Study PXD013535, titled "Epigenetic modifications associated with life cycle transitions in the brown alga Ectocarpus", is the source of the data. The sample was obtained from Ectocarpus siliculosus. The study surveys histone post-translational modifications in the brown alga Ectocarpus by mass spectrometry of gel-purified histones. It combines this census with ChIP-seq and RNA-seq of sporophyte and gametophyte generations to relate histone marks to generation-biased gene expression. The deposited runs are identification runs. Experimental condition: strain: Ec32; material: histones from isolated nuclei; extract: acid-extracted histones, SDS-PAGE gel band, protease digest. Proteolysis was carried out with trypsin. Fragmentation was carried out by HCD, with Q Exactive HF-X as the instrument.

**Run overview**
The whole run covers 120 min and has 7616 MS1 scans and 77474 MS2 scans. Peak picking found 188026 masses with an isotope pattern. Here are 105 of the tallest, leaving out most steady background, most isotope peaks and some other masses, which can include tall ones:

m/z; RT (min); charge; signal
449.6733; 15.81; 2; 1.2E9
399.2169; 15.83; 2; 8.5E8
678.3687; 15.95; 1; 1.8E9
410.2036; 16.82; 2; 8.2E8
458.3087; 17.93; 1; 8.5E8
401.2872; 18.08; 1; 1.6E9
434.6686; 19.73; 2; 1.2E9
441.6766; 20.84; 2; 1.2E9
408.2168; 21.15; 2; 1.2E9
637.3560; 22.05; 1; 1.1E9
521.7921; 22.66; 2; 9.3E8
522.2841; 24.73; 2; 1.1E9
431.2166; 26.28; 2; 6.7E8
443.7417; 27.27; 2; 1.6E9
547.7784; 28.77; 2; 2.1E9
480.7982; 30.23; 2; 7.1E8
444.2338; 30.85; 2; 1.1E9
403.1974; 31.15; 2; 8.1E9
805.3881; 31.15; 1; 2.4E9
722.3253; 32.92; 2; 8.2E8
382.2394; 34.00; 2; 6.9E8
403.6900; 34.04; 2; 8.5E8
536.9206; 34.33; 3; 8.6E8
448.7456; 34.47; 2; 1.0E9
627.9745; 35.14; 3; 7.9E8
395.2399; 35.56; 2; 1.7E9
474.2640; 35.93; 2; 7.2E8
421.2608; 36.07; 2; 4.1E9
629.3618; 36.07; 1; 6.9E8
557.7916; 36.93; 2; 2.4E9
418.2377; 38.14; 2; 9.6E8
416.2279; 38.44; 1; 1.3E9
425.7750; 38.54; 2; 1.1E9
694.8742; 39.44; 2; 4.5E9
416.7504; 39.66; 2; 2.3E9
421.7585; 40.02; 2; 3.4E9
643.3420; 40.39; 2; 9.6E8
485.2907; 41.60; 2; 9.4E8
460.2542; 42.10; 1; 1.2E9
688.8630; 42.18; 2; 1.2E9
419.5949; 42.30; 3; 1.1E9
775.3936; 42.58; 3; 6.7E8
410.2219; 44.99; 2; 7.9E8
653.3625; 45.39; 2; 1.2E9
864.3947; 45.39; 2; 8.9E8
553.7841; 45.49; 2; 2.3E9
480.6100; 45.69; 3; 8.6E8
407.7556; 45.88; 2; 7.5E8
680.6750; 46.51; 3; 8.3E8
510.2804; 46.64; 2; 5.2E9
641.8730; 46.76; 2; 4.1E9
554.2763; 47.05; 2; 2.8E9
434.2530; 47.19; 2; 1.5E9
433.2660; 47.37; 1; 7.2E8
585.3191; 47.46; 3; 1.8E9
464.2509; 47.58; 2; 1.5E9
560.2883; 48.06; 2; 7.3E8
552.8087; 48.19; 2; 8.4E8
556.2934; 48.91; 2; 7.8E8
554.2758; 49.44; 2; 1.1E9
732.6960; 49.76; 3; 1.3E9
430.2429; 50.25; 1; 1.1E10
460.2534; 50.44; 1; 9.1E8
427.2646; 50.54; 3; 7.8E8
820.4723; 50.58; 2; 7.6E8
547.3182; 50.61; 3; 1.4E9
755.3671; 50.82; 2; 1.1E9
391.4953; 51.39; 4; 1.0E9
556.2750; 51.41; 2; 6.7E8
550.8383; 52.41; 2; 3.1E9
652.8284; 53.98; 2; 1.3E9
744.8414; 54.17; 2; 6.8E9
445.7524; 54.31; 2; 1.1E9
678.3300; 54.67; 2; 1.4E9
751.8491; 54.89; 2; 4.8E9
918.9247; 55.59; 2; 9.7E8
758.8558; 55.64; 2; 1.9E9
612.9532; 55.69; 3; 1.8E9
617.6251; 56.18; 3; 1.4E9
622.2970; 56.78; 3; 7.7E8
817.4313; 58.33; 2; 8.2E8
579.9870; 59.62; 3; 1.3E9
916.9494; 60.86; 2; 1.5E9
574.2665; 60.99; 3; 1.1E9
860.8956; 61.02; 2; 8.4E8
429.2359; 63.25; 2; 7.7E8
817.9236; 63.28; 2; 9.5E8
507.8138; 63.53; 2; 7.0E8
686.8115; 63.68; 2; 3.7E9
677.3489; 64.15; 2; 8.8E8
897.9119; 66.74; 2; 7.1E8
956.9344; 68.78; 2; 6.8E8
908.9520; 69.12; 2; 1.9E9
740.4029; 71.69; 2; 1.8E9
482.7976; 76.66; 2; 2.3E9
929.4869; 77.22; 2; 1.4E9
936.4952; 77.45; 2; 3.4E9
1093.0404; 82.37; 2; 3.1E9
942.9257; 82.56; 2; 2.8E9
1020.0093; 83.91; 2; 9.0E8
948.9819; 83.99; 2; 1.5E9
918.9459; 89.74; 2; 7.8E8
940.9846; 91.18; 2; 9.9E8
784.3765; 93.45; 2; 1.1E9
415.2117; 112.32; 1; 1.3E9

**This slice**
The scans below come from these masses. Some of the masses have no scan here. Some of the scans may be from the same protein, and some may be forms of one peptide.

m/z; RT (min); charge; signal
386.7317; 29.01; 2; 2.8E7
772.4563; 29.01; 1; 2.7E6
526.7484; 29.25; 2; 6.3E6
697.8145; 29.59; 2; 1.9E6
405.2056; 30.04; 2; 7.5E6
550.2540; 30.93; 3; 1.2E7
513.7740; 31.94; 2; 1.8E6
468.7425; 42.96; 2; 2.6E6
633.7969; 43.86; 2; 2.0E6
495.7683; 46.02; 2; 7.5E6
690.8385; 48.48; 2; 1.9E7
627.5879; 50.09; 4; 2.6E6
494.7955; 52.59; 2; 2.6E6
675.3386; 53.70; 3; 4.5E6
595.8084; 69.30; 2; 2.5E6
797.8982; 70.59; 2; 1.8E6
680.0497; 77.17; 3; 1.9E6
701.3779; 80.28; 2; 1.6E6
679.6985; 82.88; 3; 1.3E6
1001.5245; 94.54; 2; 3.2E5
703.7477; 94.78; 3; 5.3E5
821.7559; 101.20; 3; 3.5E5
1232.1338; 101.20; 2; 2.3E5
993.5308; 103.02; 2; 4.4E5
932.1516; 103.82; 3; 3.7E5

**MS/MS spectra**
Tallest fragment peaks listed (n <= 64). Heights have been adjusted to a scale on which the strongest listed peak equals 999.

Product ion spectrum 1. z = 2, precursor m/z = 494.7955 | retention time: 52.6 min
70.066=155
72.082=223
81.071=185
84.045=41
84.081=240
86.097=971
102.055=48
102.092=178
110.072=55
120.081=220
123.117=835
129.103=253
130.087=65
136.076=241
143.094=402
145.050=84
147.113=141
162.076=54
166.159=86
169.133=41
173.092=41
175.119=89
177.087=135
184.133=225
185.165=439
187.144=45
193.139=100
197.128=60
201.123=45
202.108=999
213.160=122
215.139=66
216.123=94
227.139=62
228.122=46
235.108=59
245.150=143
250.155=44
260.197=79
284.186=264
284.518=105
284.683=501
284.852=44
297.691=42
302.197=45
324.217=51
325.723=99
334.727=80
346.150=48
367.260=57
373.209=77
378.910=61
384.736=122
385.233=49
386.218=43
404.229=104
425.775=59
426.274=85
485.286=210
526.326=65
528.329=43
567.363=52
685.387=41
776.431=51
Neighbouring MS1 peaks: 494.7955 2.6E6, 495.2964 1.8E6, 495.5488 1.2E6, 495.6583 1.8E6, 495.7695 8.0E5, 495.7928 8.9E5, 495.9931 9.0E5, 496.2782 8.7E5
Candidate sequences:
* IVGFKAPVSA (prob. 0.90)
Peak assignments: y_2 (177.087) | y_4 (373.209) | y_8 (776.431) | b_2 (213.160) | a_2 (185.165) | int. GFKA (404.229) | immonium P (70.066) | immonium V (72.082) | immonium K-NH3 (84.081) | immonium L/I (86.097) | immonium F (120.081)

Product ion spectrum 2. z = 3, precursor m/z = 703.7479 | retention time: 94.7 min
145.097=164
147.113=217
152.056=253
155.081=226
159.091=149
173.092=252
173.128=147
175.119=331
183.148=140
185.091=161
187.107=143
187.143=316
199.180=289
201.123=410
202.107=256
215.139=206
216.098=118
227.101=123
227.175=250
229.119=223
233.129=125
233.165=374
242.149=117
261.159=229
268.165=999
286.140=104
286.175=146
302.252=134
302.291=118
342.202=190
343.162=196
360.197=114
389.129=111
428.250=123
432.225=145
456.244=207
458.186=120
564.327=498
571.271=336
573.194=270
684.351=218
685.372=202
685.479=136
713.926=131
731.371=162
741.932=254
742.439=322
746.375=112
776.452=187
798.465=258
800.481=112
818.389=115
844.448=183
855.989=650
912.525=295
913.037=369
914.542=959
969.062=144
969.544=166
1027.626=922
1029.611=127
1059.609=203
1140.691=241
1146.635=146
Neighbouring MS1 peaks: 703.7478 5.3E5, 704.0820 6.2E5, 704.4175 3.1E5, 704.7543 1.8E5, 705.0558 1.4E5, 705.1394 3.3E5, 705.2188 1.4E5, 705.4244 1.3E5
Candidate sequences:
* ATLIDLGGDLILGGDGLVLRK (prob. 0.99)
Peak assignments: y_1 (147.113) | y_6 (685.479) | y_9 (914.542) | y_10 (1027.626) | y_11 (1140.691) | y_15++ (741.932) | y_16++ (798.465) | y_17++ (855.989) | y_18++ (912.525) | y_19++ (969.062) | b_2 (173.092) | b_3 (286.175) | b_2-H2O (155.081) | b_3-H2O (268.165) | a_2 (145.097) | int. DLG (286.140) | int. LID (342.202) | int. DLGG (343.162) | y_15++ isotope (742.439)

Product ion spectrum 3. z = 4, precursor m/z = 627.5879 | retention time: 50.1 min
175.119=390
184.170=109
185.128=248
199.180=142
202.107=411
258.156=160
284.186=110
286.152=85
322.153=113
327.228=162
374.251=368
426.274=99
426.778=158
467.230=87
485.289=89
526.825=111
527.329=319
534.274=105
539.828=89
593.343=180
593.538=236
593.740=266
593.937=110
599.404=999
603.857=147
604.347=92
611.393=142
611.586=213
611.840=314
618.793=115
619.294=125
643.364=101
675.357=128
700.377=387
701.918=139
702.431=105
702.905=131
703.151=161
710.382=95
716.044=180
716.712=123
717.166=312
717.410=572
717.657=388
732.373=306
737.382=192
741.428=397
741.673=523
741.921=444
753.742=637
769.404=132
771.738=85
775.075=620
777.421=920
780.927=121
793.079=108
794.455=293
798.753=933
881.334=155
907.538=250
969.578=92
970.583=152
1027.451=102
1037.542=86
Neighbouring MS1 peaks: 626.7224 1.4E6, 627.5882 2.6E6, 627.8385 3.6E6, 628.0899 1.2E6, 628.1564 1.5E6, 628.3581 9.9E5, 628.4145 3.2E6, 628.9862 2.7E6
Candidate sequences:
* IAINRPELHNAFRPITVNEM[+15.9949]R (prob. 0.85)
Peak assignments: y_1 (175.119) | y_2 (322.153) | y_11++ (675.357) | y_12++ (732.373) | y_13+++ (534.274) | y_18+++ (737.382) | y_19+++ (775.075) | y_20+++ (798.753) | b_2 (185.128) | b_7 (794.455) | b_8 (907.538) | y_2-CH4SO (258.156) | y_12-CH4SO++ (700.377) | b_7-NH3 (777.421) | p-CH4SO++++ (611.586) | p-CH4SO++++ isotope (611.840)

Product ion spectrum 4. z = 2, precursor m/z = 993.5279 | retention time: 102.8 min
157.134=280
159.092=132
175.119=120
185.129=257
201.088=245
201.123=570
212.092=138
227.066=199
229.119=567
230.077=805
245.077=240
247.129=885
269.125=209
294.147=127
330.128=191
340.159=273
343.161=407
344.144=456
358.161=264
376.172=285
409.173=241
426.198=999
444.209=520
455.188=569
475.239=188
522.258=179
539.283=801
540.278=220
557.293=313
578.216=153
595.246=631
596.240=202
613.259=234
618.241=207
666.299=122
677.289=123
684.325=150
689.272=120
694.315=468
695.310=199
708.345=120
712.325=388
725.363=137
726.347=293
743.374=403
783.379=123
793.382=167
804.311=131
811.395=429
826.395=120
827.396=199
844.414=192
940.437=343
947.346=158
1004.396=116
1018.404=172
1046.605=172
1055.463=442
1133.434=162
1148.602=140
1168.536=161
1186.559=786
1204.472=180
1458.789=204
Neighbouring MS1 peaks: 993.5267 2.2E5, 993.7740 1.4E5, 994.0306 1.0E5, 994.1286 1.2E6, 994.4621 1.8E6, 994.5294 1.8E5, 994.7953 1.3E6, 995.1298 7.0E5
Candidate sequences:
* AILDDPDTVLQVTDMVLK (prob. 0.60)
Peak assignments: y_9 (1046.605) | y_13 (1458.789) | b_2 (185.129) | a_2 (157.134)

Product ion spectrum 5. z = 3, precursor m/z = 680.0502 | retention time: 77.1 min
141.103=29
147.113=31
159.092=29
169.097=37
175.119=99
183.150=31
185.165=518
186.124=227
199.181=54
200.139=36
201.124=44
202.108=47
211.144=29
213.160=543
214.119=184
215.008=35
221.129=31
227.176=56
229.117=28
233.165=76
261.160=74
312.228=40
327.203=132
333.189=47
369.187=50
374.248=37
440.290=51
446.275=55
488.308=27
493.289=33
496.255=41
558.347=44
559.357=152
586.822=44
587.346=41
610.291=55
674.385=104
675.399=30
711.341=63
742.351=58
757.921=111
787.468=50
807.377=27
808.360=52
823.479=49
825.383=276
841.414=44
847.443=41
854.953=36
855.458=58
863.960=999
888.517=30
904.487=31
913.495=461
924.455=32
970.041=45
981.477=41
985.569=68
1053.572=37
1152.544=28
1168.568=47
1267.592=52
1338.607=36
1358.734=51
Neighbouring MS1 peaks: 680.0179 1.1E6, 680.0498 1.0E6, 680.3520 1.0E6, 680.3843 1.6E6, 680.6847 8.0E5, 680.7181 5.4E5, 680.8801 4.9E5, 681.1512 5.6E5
Candidate sequences:
* VIVPDRPFEPTIDLALSR (prob. 0.99)
Peak assignments: y_1 (175.119) | y_4 (446.275) | y_5 (559.357) | y_6 (674.385) | y_7 (787.468) | y_8 (888.517) | y_9 (985.569) | y_9++ (493.289) | y_12 (1358.734) | y_13++ (757.921) | y_15++ (863.960) | y_16++ (913.495) | y_17++ (970.041) | b_2 (213.160) | b_3 (312.228) | b_9 (1053.572) | y_15-H2O++ (854.953) | y_16-H2O++ (904.487) | a_2 (185.165) | int. LS (201.124) | int. ID (229.117) | int. PDR (369.187) | int. PDRPFE (742.351) | y_15-H2O++ isotope (855.458)
Apparently also in the isolation window: NVILFIADGNGVNTNYGTR, 3+, precursor 680.02. Ions: b_2 (214.119) | b_3 (327.203) | y_3 (333.189) | b_4 (440.290) | y_4 (496.255) | y_5 (610.291) | y_6 (711.341) | y_7 (825.383) | y_8 (924.455) | y_9 (981.477) | y_11 (1152.544) | y_13 (1338.607)

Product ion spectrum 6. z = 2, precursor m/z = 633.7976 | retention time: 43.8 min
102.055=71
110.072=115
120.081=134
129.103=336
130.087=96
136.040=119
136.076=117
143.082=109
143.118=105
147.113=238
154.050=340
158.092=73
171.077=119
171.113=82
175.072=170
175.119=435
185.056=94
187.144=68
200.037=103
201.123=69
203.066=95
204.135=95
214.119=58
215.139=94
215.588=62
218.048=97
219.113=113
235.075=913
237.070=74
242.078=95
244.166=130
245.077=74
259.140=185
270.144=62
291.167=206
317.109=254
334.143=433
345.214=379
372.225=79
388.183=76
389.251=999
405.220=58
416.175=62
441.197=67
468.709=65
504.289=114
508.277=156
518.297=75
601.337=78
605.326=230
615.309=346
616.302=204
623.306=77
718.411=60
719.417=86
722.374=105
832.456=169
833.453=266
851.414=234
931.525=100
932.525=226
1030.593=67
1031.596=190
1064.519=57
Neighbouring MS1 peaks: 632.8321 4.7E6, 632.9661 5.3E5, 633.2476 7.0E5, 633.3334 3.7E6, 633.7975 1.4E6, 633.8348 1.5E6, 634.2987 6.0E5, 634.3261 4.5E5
Candidate sequences:
* DSGGVEVDYPTK (prob. 0.99)
Peak assignments: y_1 (147.113) | y_3 (345.214) | y_4 (508.277) | y_5 (623.306) | y_6 (722.374) | y_7 (851.414) | y_10 (1064.519) | b_2 (203.066) | b_4 (317.109) | b_5 (416.175) | y_1-H2O (129.103) | y_1-NH3 (130.087) | b_2-H2O (185.056) | b_3-H2O (242.078) | a_2 (175.072) | a_5 (388.183) | int. GGV (214.119) | immonium E (102.055) | immonium Y (136.076)

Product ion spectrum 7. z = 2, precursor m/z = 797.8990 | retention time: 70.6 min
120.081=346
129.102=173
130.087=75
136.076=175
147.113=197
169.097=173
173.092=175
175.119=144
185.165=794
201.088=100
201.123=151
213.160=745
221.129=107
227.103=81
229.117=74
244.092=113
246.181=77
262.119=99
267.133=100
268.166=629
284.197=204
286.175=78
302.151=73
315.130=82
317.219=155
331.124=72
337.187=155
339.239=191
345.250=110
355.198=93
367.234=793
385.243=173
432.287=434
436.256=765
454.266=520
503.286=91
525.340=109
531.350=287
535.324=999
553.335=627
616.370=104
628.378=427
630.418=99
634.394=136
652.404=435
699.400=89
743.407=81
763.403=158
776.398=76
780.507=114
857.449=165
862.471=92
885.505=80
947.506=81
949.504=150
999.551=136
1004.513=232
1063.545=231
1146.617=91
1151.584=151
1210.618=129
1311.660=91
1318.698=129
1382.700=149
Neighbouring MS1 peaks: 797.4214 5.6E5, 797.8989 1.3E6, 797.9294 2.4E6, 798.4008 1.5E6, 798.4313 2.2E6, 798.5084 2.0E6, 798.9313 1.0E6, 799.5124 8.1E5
Candidate sequences:
* LSNEFFNDPATALR (prob. 0.90)
Peak assignments: y_1 (175.119) | y_6 (628.378) | y_7 (743.407) | y_8 (857.449) | y_9 (1004.513) | y_10 (1151.584) | b_2 (201.123) | immonium F (120.081)
Apparently also in the isolation window: IVATFNSVM[+15.9949]LADGLK, 2+, precursor 797.93. Ions: y_1 (147.113) | b_2 (213.160) | b_3 (284.197) | y_3 (317.219) | b_4 (385.243) | y_5 (503.286) | y_6 (616.370) | y_7 (763.403) | y_8 (862.471) | y_9 (949.504) | y_10 (1063.545) | y_11 (1210.618) | y_12 (1311.660) | y_13 (1382.700)

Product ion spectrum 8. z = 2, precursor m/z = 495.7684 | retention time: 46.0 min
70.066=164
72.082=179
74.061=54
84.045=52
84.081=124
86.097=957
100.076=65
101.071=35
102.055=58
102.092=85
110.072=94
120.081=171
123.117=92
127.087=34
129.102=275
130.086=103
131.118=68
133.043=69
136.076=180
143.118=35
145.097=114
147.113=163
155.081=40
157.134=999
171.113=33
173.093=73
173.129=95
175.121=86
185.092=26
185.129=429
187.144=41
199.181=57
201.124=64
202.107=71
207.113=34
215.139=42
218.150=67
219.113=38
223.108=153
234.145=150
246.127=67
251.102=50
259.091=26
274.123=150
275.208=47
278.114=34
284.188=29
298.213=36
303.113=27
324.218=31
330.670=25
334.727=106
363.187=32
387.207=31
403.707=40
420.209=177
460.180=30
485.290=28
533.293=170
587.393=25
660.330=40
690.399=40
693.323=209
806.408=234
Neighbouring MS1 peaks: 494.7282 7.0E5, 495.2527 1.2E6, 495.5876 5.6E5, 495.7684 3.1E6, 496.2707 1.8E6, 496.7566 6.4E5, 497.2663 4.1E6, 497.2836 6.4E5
Candidate sequences:
* AILC[+57.0215]IGESK (prob. 0.99)
Peak assignments: y_1 (147.113) | y_2 (234.145) | y_3 (363.187) | y_4 (420.209) | y_5 (533.293) | y_6 (693.323) | y_7 (806.408) | y_7++ (403.707) | b_2 (185.129) | b_3 (298.213) | y_1-H2O (129.102) | y_1-NH3 (130.086) | a_2 (157.134) | int. IG-CO (143.118) | int. IG (171.113) | int. LC[+57.0215]-CO (246.127) | int. LC[+57.0215] (274.123) | int. ILC[+57.0215] (387.207) | immonium E-H2O (84.045) | immonium K-NH3 (84.081) | immonium L/I (86.097) | immonium E (102.055) | immonium C(cam) (133.043)

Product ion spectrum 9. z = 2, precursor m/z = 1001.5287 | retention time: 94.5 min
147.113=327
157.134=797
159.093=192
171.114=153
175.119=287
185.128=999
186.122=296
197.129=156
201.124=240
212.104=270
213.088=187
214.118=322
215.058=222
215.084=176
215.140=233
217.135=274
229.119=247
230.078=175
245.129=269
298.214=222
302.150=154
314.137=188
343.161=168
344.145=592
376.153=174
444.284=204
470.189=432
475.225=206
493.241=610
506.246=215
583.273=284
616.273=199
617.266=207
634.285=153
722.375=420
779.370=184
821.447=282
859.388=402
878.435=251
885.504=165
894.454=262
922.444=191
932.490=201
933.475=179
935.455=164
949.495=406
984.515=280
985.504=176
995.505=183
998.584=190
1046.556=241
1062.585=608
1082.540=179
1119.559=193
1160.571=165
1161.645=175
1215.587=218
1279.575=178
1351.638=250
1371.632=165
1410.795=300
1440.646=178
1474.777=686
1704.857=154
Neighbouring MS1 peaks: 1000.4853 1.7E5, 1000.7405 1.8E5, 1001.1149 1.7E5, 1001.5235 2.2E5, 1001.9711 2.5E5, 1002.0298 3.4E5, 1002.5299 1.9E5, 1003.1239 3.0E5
Candidate sequences:
* AILDDPDTVLQVTDM[+15.9949]VLK (prob. 0.99)
Peak assignments: y_1 (147.113) | y_6 (722.375) | y_7 (821.447) | y_8 (949.495) | y_9 (1062.585) | y_10 (1161.645) | y_13 (1474.777) | y_15 (1704.857) | b_2 (185.128) | b_3 (298.214) | y_8-CH4SO (885.504) | y_8-NH3 (932.490) | y_9-CH4SO (998.584) | b_9-H2O (922.444) | a_2 (157.134) | int. PDT (314.137) | int. LDD (344.145) | int. DM[+15.9949]VL (475.225)

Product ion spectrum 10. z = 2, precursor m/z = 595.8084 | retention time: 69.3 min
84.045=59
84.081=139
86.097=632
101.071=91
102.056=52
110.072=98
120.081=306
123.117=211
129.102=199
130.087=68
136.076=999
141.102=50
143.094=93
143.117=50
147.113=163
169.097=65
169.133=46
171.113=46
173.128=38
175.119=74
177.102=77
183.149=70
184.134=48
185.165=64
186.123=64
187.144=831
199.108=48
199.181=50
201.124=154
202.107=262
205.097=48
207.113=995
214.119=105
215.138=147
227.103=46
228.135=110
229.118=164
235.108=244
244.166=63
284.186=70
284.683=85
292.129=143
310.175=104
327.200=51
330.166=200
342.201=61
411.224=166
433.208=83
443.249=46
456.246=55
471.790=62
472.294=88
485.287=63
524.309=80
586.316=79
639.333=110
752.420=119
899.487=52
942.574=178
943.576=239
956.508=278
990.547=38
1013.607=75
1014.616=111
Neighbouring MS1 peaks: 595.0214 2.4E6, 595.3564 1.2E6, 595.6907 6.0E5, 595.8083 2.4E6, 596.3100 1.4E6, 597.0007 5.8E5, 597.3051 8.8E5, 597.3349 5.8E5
Candidate sequences:
* AYGFIDITYK (prob. 0.99)
Peak assignments: y_1 (147.113) | y_2 (310.175) | y_3 (411.224) | y_4 (524.309) | y_5 (639.333) | y_6 (752.420) | y_7 (899.487) | y_8 (956.508) | b_2 (235.108) | b_3 (292.129) | y_1-H2O (129.102) | y_1-NH3 (130.087) | a_2 (207.113) | int. GF-CO (177.102) | int. ID-CO (201.124) | int. GF (205.097) | int. ID (229.118) | int. IDI (342.201) | int. GFID (433.208) | immonium K-NH3 (84.081) | immonium L/I (86.097) | immonium F (120.081) | immonium Y (136.076)
Apparently also in the isolation window: TIDLLNVAPATSVALRK, 3+, precursor 594.69. Ions: b_2 (215.138) | b_3 (330.166) | b_4 (443.249) | y_9 (942.574) | y_10 (1013.607)

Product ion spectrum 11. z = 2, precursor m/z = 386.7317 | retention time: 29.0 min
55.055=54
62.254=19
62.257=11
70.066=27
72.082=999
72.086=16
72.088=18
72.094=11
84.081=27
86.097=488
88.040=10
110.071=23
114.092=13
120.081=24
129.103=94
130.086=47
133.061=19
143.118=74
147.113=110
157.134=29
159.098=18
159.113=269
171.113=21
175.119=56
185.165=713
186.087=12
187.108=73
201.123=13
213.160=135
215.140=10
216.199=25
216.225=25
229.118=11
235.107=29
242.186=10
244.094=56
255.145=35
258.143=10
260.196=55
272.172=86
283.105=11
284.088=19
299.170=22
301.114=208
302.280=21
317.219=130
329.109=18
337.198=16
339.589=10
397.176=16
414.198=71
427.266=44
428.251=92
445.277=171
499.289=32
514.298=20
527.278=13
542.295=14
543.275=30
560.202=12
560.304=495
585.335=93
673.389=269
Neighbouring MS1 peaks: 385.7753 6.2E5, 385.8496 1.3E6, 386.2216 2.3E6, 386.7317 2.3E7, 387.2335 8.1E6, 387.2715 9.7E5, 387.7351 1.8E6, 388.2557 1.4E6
Candidate sequences:
* VLDQGLK (prob. 0.99)
Peak assignments: y_1 (147.113) | y_2 (260.196) | y_3 (317.219) | y_4 (445.277) | y_5 (560.304) | y_6 (673.389) | y_6++ (337.198) | b_2 (213.160) | y_1-H2O (129.103) | y_1-NH3 (130.086) | y_2-H2O (242.186) | y_4-H2O (427.266) | y_4-NH3 (428.251) | y_5-H2O (542.295) | y_5-NH3 (543.275) | a_2 (185.165) | int. GL-CO (143.118) | int. GL (171.113) | int. QG (186.087) | int. LD-CO (201.123) | int. LD (229.118) | int. DQ (244.094) | int. QGL (299.170) | int. DQG (301.114) | int. LDQG (414.198) | immonium V (72.082) | immonium K-NH3 (84.081) | immonium L/I (86.097) | immonium D (88.040)

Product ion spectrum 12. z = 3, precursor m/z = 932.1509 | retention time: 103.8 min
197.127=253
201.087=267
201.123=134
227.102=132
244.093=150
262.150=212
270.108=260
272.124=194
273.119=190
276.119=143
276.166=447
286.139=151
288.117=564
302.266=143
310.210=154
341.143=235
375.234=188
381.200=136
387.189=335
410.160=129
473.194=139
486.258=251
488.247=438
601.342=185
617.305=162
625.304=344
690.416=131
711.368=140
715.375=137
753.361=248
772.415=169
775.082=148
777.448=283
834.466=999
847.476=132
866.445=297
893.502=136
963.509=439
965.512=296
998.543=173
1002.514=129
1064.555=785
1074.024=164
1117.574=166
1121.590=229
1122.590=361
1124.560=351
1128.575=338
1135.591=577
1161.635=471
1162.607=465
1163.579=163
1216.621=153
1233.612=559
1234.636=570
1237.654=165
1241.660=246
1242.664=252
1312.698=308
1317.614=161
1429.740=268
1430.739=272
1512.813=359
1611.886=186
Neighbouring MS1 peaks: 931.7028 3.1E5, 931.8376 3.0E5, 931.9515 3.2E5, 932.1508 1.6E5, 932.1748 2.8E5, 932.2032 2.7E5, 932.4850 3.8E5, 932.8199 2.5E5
Candidate sequences:
* EASANPETQAALVSLALYVLQHPDTR (prob. 0.99)
Peak assignments: y_2 (276.166) | y_4 (488.247) | y_5 (625.304) | y_6 (753.361) | y_7 (866.445) | y_8 (965.512) | y_9 (1128.575) | y_10 (1241.660) | y_11 (1312.698) | y_13 (1512.813) | y_14 (1611.886) | y_21++ (1161.635) | b_2 (201.087) | b_3 (288.117) | b_5 (473.194) | b_3-H2O (270.108) | b_4-H2O (341.143) | int. SAN (273.119) | y_10 isotope (1242.664)

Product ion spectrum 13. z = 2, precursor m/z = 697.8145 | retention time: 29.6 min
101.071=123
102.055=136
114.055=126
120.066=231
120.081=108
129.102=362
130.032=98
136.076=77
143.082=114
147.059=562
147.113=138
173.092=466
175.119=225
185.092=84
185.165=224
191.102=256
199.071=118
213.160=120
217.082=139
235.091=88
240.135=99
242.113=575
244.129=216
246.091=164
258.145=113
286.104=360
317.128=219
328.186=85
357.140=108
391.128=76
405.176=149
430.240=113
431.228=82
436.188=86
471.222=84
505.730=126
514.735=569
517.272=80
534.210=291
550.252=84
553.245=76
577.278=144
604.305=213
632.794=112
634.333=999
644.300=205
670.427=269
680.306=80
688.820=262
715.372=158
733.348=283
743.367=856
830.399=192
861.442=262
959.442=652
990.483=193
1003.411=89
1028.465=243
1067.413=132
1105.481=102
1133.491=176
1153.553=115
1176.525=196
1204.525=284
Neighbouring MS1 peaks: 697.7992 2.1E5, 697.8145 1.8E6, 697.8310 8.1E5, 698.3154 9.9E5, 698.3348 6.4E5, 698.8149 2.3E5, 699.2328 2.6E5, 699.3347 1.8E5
Candidate sequences:
* VDRDSAVSEC[+71.0371]AAT (prob. 0.90)
Peak assignments: y_1 (120.066) | y_2 (191.102) | y_4 (436.188) | b_6 (644.300) | b_7 (743.367) | b_8 (830.399) | b_9 (959.442) | b_10 (1133.491) | b_11 (1204.525) | y_1-H2O (102.055) | y_2-H2O (173.092) | y_3-H2O (244.129) | b_9-H2O++ (471.222) | a_7 (715.372) | a_11 (1176.525) | int. SAV-H2O (240.135) | int. SAV (258.145) | int. C[+71.0371]AA (317.128) | int. SEC[+71.0371] (391.128)

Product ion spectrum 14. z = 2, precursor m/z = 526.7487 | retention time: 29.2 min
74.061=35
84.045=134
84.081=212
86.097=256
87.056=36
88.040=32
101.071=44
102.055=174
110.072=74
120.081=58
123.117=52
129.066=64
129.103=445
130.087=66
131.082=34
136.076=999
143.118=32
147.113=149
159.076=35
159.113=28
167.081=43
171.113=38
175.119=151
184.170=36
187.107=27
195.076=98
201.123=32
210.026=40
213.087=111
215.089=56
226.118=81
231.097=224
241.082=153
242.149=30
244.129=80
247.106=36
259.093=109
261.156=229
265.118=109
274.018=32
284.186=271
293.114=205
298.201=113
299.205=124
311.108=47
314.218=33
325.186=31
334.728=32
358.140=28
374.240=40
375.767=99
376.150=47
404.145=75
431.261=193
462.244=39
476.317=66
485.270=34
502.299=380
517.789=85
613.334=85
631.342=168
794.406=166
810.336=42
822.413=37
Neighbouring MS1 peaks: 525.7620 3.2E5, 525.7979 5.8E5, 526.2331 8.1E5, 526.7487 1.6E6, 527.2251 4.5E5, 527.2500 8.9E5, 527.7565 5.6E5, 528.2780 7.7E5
Candidate sequences:
* EEYEAGLNK (prob. 0.99)
Peak assignments: y_1 (147.113) | y_2 (261.156) | y_3 (374.240) | y_4 (431.261) | y_5 (502.299) | y_6 (631.342) | y_7 (794.406) | b_2 (259.093) | y_1-H2O (129.103) | y_1-NH3 (130.087) | y_2-NH3 (244.129) | y_5-NH3 (485.270) | y_6-H2O (613.334) | b_2-H2O (241.082) | b_3-H2O (404.145) | a_1 (102.055) | a_2 (231.097) | int. AG-CO (101.071) | int. AG (129.066) | int. GL-CO (143.118) | int. GL (171.113) | int. AGL (242.149) | int. EY-CO (265.118) | int. EY (293.114) | immonium E-H2O (84.045) | immonium K-NH3 (84.081) | immonium L/I (86.097) | immonium N (87.056) | immonium Y (136.076)

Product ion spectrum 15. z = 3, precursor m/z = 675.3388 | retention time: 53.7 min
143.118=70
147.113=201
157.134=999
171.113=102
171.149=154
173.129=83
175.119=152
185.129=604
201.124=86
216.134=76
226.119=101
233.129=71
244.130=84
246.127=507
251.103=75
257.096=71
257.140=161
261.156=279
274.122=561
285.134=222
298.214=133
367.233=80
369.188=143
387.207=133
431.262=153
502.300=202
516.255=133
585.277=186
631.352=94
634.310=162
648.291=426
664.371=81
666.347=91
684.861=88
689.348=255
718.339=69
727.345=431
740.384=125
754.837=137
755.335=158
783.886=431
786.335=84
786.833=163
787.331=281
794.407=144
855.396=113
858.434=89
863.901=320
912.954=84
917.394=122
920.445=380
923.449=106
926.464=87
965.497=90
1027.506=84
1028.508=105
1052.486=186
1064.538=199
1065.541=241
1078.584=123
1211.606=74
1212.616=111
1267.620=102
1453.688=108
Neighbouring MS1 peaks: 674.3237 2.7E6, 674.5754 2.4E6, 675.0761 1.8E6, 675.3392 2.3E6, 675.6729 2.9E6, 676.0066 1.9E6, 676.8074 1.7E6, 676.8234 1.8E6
Against scan 14, the neutral mass is about 971.51 Da heavier. Shared peaks include scan 14's y_1, y_2, y_4, y_5 and y_7.
Candidate sequences:
* AILC[+57.0215]IGESKEEYEAGLNK (prob. 0.99)
Peak assignments: y_1 (147.113) | y_2 (261.156) | y_4 (431.262) | y_4++ (216.134) | y_5 (502.300) | y_7 (794.407) | y_8 (923.449) | y_9 (1052.486) | y_11 (1267.620) | y_11++ (634.310) | y_13 (1453.688) | y_13++ (727.345) | y_14++ (783.886) | y_15++ (863.901) | y_16++ (920.445) | b_2 (185.129) | b_3 (298.214) | y_2-NH3 (244.130) | y_13-H2O++ (718.339) | y_15-NH3++ (855.396) | a_2 (157.134) | int. IG-CO (143.118) | int. IG (171.113) | int. LC[+57.0215]-CO (246.127) | int. LC[+57.0215] (274.122) | int. ILC[+57.0215] (387.207)

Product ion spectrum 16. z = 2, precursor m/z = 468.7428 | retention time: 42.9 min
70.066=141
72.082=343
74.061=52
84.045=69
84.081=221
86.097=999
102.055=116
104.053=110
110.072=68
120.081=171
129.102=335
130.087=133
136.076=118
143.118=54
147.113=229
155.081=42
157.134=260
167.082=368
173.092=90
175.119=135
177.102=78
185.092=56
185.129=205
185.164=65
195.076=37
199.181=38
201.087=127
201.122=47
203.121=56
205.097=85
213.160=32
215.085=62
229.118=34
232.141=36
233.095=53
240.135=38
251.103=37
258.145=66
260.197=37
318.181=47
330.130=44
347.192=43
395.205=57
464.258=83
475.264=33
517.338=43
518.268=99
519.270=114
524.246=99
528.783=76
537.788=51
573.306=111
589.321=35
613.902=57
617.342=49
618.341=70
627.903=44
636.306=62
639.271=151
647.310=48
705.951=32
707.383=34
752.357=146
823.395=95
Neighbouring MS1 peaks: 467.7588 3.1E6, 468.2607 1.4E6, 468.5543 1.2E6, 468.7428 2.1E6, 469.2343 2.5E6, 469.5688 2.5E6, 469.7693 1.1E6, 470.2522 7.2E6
Candidate sequences:
* IALDEYGR (prob. 0.99)
Peak assignments: y_1 (175.119) | y_2 (232.141) | y_3 (395.205) | y_4 (524.246) | y_5 (639.271) | y_6 (752.357) | y_7 (823.395) | b_2 (185.129) | a_2 (157.134) | immonium E-H2O (84.045) | immonium L/I (86.097) | immonium E (102.055) | immonium Y (136.076)

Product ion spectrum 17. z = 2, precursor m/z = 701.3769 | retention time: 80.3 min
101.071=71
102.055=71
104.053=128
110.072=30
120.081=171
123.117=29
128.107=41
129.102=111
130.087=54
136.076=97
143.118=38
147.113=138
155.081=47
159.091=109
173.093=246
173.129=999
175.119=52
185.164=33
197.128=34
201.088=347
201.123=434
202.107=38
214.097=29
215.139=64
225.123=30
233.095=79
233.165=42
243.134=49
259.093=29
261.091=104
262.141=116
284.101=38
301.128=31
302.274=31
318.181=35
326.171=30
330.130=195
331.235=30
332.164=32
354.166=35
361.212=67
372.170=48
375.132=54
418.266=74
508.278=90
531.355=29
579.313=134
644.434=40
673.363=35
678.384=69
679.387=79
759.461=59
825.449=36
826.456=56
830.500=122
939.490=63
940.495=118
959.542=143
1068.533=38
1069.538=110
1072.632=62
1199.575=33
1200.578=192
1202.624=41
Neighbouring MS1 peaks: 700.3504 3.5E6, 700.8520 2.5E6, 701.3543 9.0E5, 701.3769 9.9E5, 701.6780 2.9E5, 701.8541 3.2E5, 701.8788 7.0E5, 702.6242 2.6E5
Candidate sequences:
* AEELEADLLSAIK (prob. 0.99)
Peak assignments: y_1 (147.113) | y_3 (331.235) | y_4 (418.266) | y_5 (531.355) | y_6 (644.434) | y_7 (759.461) | y_8 (830.500) | y_9 (959.542) | y_10 (1072.632) | b_2 (201.088) | b_3 (330.130) | y_1-H2O (129.102) | y_1-NH3 (130.087) | a_2 (173.093) | immonium E (102.055)
Apparently also in the isolation window: TVMENFVAFVDK, 2+, precursor 700.35. Ions: b_2 (201.123) | y_2 (262.141) | b_3 (332.164) | y_3 (361.212) | y_4 (508.278) | y_5 (579.313) | y_6 (678.384) | y_7 (825.449) | y_8 (939.490) | y_9 (1068.533) | y_10 (1199.575)

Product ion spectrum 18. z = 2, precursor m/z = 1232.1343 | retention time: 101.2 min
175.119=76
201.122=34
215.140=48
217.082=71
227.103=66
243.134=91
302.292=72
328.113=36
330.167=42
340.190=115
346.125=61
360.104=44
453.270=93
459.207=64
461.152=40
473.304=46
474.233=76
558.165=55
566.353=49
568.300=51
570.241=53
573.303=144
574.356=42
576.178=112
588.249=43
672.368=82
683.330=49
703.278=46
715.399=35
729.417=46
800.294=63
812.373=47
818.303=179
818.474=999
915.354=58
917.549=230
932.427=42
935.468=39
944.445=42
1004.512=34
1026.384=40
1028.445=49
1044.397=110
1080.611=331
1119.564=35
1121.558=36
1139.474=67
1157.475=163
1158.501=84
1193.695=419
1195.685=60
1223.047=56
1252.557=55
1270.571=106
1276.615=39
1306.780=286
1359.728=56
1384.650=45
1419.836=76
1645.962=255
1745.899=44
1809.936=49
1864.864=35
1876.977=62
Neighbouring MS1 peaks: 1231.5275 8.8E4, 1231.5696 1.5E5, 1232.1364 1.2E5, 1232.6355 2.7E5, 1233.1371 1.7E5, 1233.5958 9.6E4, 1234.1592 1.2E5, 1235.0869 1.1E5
Candidate sequences:
* LESEEDDPELIIYVPFTQVVK (prob. 0.99)
Peak assignments: y_4 (473.304) | y_5 (574.356) | y_7 (818.474) | y_8 (917.549) | y_9 (1080.611) | y_10 (1193.695) | y_11 (1306.780) | y_12 (1419.836) | y_14 (1645.962) | b_2 (243.134) | b_3 (330.167) | b_4 (459.207) | b_5 (588.249) | b_6 (703.278) | b_7 (818.303) | b_8 (915.354) | b_9 (1044.397) | b_10 (1157.475) | b_11 (1270.571) | b_5-H2O (570.241) | b_7-H2O (800.294) | b_9-H2O (1026.384) | b_10-H2O (1139.474) | b_11-H2O (1252.557) | a_2 (215.140) | int. ES (217.082) | int. PE (227.103) | int. DDP (328.113) | int. ESE (346.125) | int. EDD (360.104) | int. PELI (453.270) | int. SEED (461.152) | int. PFTQ (474.233) | int. PELII (566.353) | int. PFTQV (573.303) | int. PFTQVV (672.368) | int. PELIIY (729.417)

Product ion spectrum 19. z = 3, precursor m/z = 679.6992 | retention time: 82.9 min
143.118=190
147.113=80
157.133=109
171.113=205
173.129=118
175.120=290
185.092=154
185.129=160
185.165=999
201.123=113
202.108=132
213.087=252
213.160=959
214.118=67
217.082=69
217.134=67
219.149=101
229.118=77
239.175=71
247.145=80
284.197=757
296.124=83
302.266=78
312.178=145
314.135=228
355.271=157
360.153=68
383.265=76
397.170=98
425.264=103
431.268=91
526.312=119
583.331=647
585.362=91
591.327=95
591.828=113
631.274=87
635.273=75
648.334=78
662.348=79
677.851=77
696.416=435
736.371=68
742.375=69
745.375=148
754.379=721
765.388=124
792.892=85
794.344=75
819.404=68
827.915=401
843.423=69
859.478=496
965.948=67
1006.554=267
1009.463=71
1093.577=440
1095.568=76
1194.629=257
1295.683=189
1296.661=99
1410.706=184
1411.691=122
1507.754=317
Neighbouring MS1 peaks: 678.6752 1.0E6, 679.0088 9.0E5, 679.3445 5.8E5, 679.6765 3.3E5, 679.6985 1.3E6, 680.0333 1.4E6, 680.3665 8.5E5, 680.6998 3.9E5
Candidate sequences:
* VLAVFPDTTSFYLGTIHR (prob. 0.99)
Peak assignments: y_1 (175.120) | y_2 (312.178) | y_3 (425.264) | y_4 (526.312) | y_5 (583.331) | y_6 (696.416) | y_7 (859.478) | y_8 (1006.554) | y_9 (1093.577) | y_10 (1194.629) | y_11 (1295.683) | y_11++ (648.334) | y_12 (1410.706) | y_13 (1507.754) | y_13++ (754.379) | y_14++ (827.915) | b_2 (213.160) | b_3 (284.197) | b_4 (383.265) | y_13-H2O++ (745.375) | y_14-NH3++ (819.404) | a_2 (185.165) | a_4 (355.271) | int. AV-CO (143.118) | int. LA-CO (157.133) | int. AV (171.113) | int. PD-CO (185.092) | int. LA (185.129) | int. PD (213.087) | int. DT (217.082) | int. VF-CO (219.149) | int. VF (247.145) | int. PDT-H2O (296.124) | int. PDT (314.135) | int. FPD (360.153) | int. LAVF (431.268)

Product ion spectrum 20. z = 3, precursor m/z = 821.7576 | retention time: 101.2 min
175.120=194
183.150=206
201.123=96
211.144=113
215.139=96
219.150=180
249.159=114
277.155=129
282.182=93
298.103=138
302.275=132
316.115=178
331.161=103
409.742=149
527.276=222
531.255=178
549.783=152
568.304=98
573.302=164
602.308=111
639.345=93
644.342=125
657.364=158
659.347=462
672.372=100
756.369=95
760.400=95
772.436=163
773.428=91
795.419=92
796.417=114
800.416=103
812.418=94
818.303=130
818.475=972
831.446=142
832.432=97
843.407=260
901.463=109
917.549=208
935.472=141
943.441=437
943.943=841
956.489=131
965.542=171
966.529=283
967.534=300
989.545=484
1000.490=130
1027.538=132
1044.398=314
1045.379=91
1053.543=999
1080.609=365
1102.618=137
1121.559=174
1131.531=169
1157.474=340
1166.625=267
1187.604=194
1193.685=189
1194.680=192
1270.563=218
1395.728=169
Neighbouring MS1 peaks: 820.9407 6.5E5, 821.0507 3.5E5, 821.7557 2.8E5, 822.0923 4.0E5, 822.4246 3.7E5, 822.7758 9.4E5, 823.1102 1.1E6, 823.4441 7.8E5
Same neutral mass as scan 18, at another charge and at about the same time. The peaks in common include that scan's b_7, b_9, b_10, b_11, y_7, y_8, y_9 and y_10.
Candidate sequences:
* LESEEDDPELIIYVPFTQVVK (prob. 0.90)
Peak assignments: y_7 (818.475) | y_7++ (409.742) | y_8 (917.549) | y_9 (1080.609) | y_10 (1193.685) | b_7 (818.303) | b_9 (1044.398) | b_10 (1157.474) | b_11 (1270.563) | a_2 (215.139) | int. PFTQV (573.302) | int. PFTQVV (672.372) | y_10 isotope (1194.680)

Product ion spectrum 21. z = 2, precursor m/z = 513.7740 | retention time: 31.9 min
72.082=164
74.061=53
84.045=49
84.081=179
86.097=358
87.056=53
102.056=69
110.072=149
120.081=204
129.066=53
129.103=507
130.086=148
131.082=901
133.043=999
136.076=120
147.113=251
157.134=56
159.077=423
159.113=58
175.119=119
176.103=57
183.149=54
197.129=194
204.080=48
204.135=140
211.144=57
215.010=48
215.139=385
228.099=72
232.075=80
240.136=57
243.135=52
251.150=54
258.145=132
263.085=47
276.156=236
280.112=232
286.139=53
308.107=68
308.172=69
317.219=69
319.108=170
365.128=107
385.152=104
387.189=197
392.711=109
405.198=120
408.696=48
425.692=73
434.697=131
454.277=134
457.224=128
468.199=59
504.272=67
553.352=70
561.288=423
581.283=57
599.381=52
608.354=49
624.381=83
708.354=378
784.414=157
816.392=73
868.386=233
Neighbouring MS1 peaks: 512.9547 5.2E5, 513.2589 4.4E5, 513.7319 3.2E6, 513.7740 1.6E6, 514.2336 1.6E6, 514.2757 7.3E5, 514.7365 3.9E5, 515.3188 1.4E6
Candidate sequences:
* EIC[+57.0215]AVHIGK (prob. 0.99)
Peak assignments: y_1 (147.113) | y_2 (204.135) | y_3 (317.219) | y_4 (454.277) | y_5 (553.352) | y_6 (624.381) | y_7 (784.414) | y_7++ (392.711) | b_2 (243.135) | y_1-H2O (129.103) | y_1-NH3 (130.086) | b_3-H2O (385.152) | a_1 (102.056) | a_2 (215.139) | int. AVH (308.172) | immonium V (72.082) | immonium E-H2O (84.045) | immonium K-NH3 (84.081) | immonium L/I (86.097) | immonium H (110.072) | immonium C(cam) (133.043)
Apparently also in the isolation window: SAC[+57.0215]FGVEEK, 2+, precursor 513.73. Ions: b_2 (159.077) | y_2 (276.156) | b_3 (319.108) | y_3 (405.198) | y_5 (561.288) | y_6 (708.354) | y_7 (868.386)

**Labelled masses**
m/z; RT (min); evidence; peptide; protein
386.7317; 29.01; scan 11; VLDQGLK; TPI
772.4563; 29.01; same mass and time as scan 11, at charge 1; VLDQGLK; TPI
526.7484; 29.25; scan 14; EEYEAGLNK; TPI
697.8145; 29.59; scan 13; VDRDSAVSEC[+71.0371]AAT; Superoxide dismutase (D7G508)
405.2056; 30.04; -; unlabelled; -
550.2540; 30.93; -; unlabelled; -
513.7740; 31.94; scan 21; EIC[+57.0215]AVHIGK; TPI
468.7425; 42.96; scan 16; IALDEYGR; Superoxide dismutase (D7G508)
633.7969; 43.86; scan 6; DSGGVEVDYPTK; PITH domain-containing protein (D8LJA7)
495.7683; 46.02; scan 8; AILC[+57.0215]IGESK; TPI
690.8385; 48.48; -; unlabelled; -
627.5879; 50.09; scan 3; IAINRPELHNAFRPITVNEM[+15.9949]R; Naphthoate synthase (D7FHN0)
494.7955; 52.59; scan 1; IVGFKAPVSA; TPI
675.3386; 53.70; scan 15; AILC[+57.0215]IGESKEEYEAGLNK; TPI
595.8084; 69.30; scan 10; AYGFIDITYK; Naphthoate synthase (D7FHN0)
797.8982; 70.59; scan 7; LSNEFFNDPATALR; Superoxide dismutase (D7G508)
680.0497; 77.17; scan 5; VIVPDRPFEPTIDLALSR; SGF29 C-terminal domain-containing protein (D7FGV9)
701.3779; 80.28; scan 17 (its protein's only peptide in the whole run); AEELEADLLSAIK; Plastid lipid-associated protein/fibrillin conserved domain-containing protein (D7FI51) (rests on one peptide)
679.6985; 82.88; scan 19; VLAVFPDTTSFYLGTIHR; SGF29 C-terminal domain-containing protein (D7FGV9)
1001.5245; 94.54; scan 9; AILDDPDTVLQVTDM[+15.9949]VLK; Uncharacterized protein (D7FTZ2)
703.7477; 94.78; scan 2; ATLIDLGGDLILGGDGLVLRK; Superoxide dismutase (D7G508)
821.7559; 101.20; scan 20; LESEEDDPELIIYVPFTQVVK; PITH domain-containing protein (D8LJA7)
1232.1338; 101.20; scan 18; LESEEDDPELIIYVPFTQVVK; PITH domain-containing protein (D8LJA7)
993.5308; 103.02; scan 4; AILDDPDTVLQVTDMVLK (uncertain); Uncharacterized protein (D7FTZ2), if the peptide is right
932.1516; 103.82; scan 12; EASANPETQAALVSLALYVLQHPDTR; Uncharacterized protein (D7FTZ2)

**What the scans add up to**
- Scans 1, 8, 11, 14, 15 and 21: 6 peptides of Triosephosphate isomerase (TPI, D7FSR6). These scans cover residues 165-198 and 246-255 of its 255 residues.
- Scans 2, 7, 13 and 16: 4 peptides of Superoxide dismutase (Esi_0598_0011, D7G508). These scans cover residues 147-154, 219-239, 275-288 and 317-329 of its 329 residues.
- Scans 3 and 10: 2 peptides of Naphthoate synthase (Esi_0109_0081, D7FHN0). These scans cover residues 36-45 and 55-75 of its 114 residues.
- Scans 5 and 19: 2 peptides of SGF29 C-terminal domain-containing protein (Esi_0102_0037, D7FGV9). These scans cover residues 85-102 and 440-457 of its 635 residues.
- Scans 6, 18 and 20: 2 peptides of PITH domain-containing protein (Esi_0024_0172, D8LJA7). These scans cover residues 80-100 and 146-157 of its 225 residues.
- Scans 9 and 12: 2 peptides of Uncharacterized protein (Esi_0262_0002, D7FTZ2). These scans cover residues 45-70 and 83-100 of its 232 residues. Scan 4 may belong here too.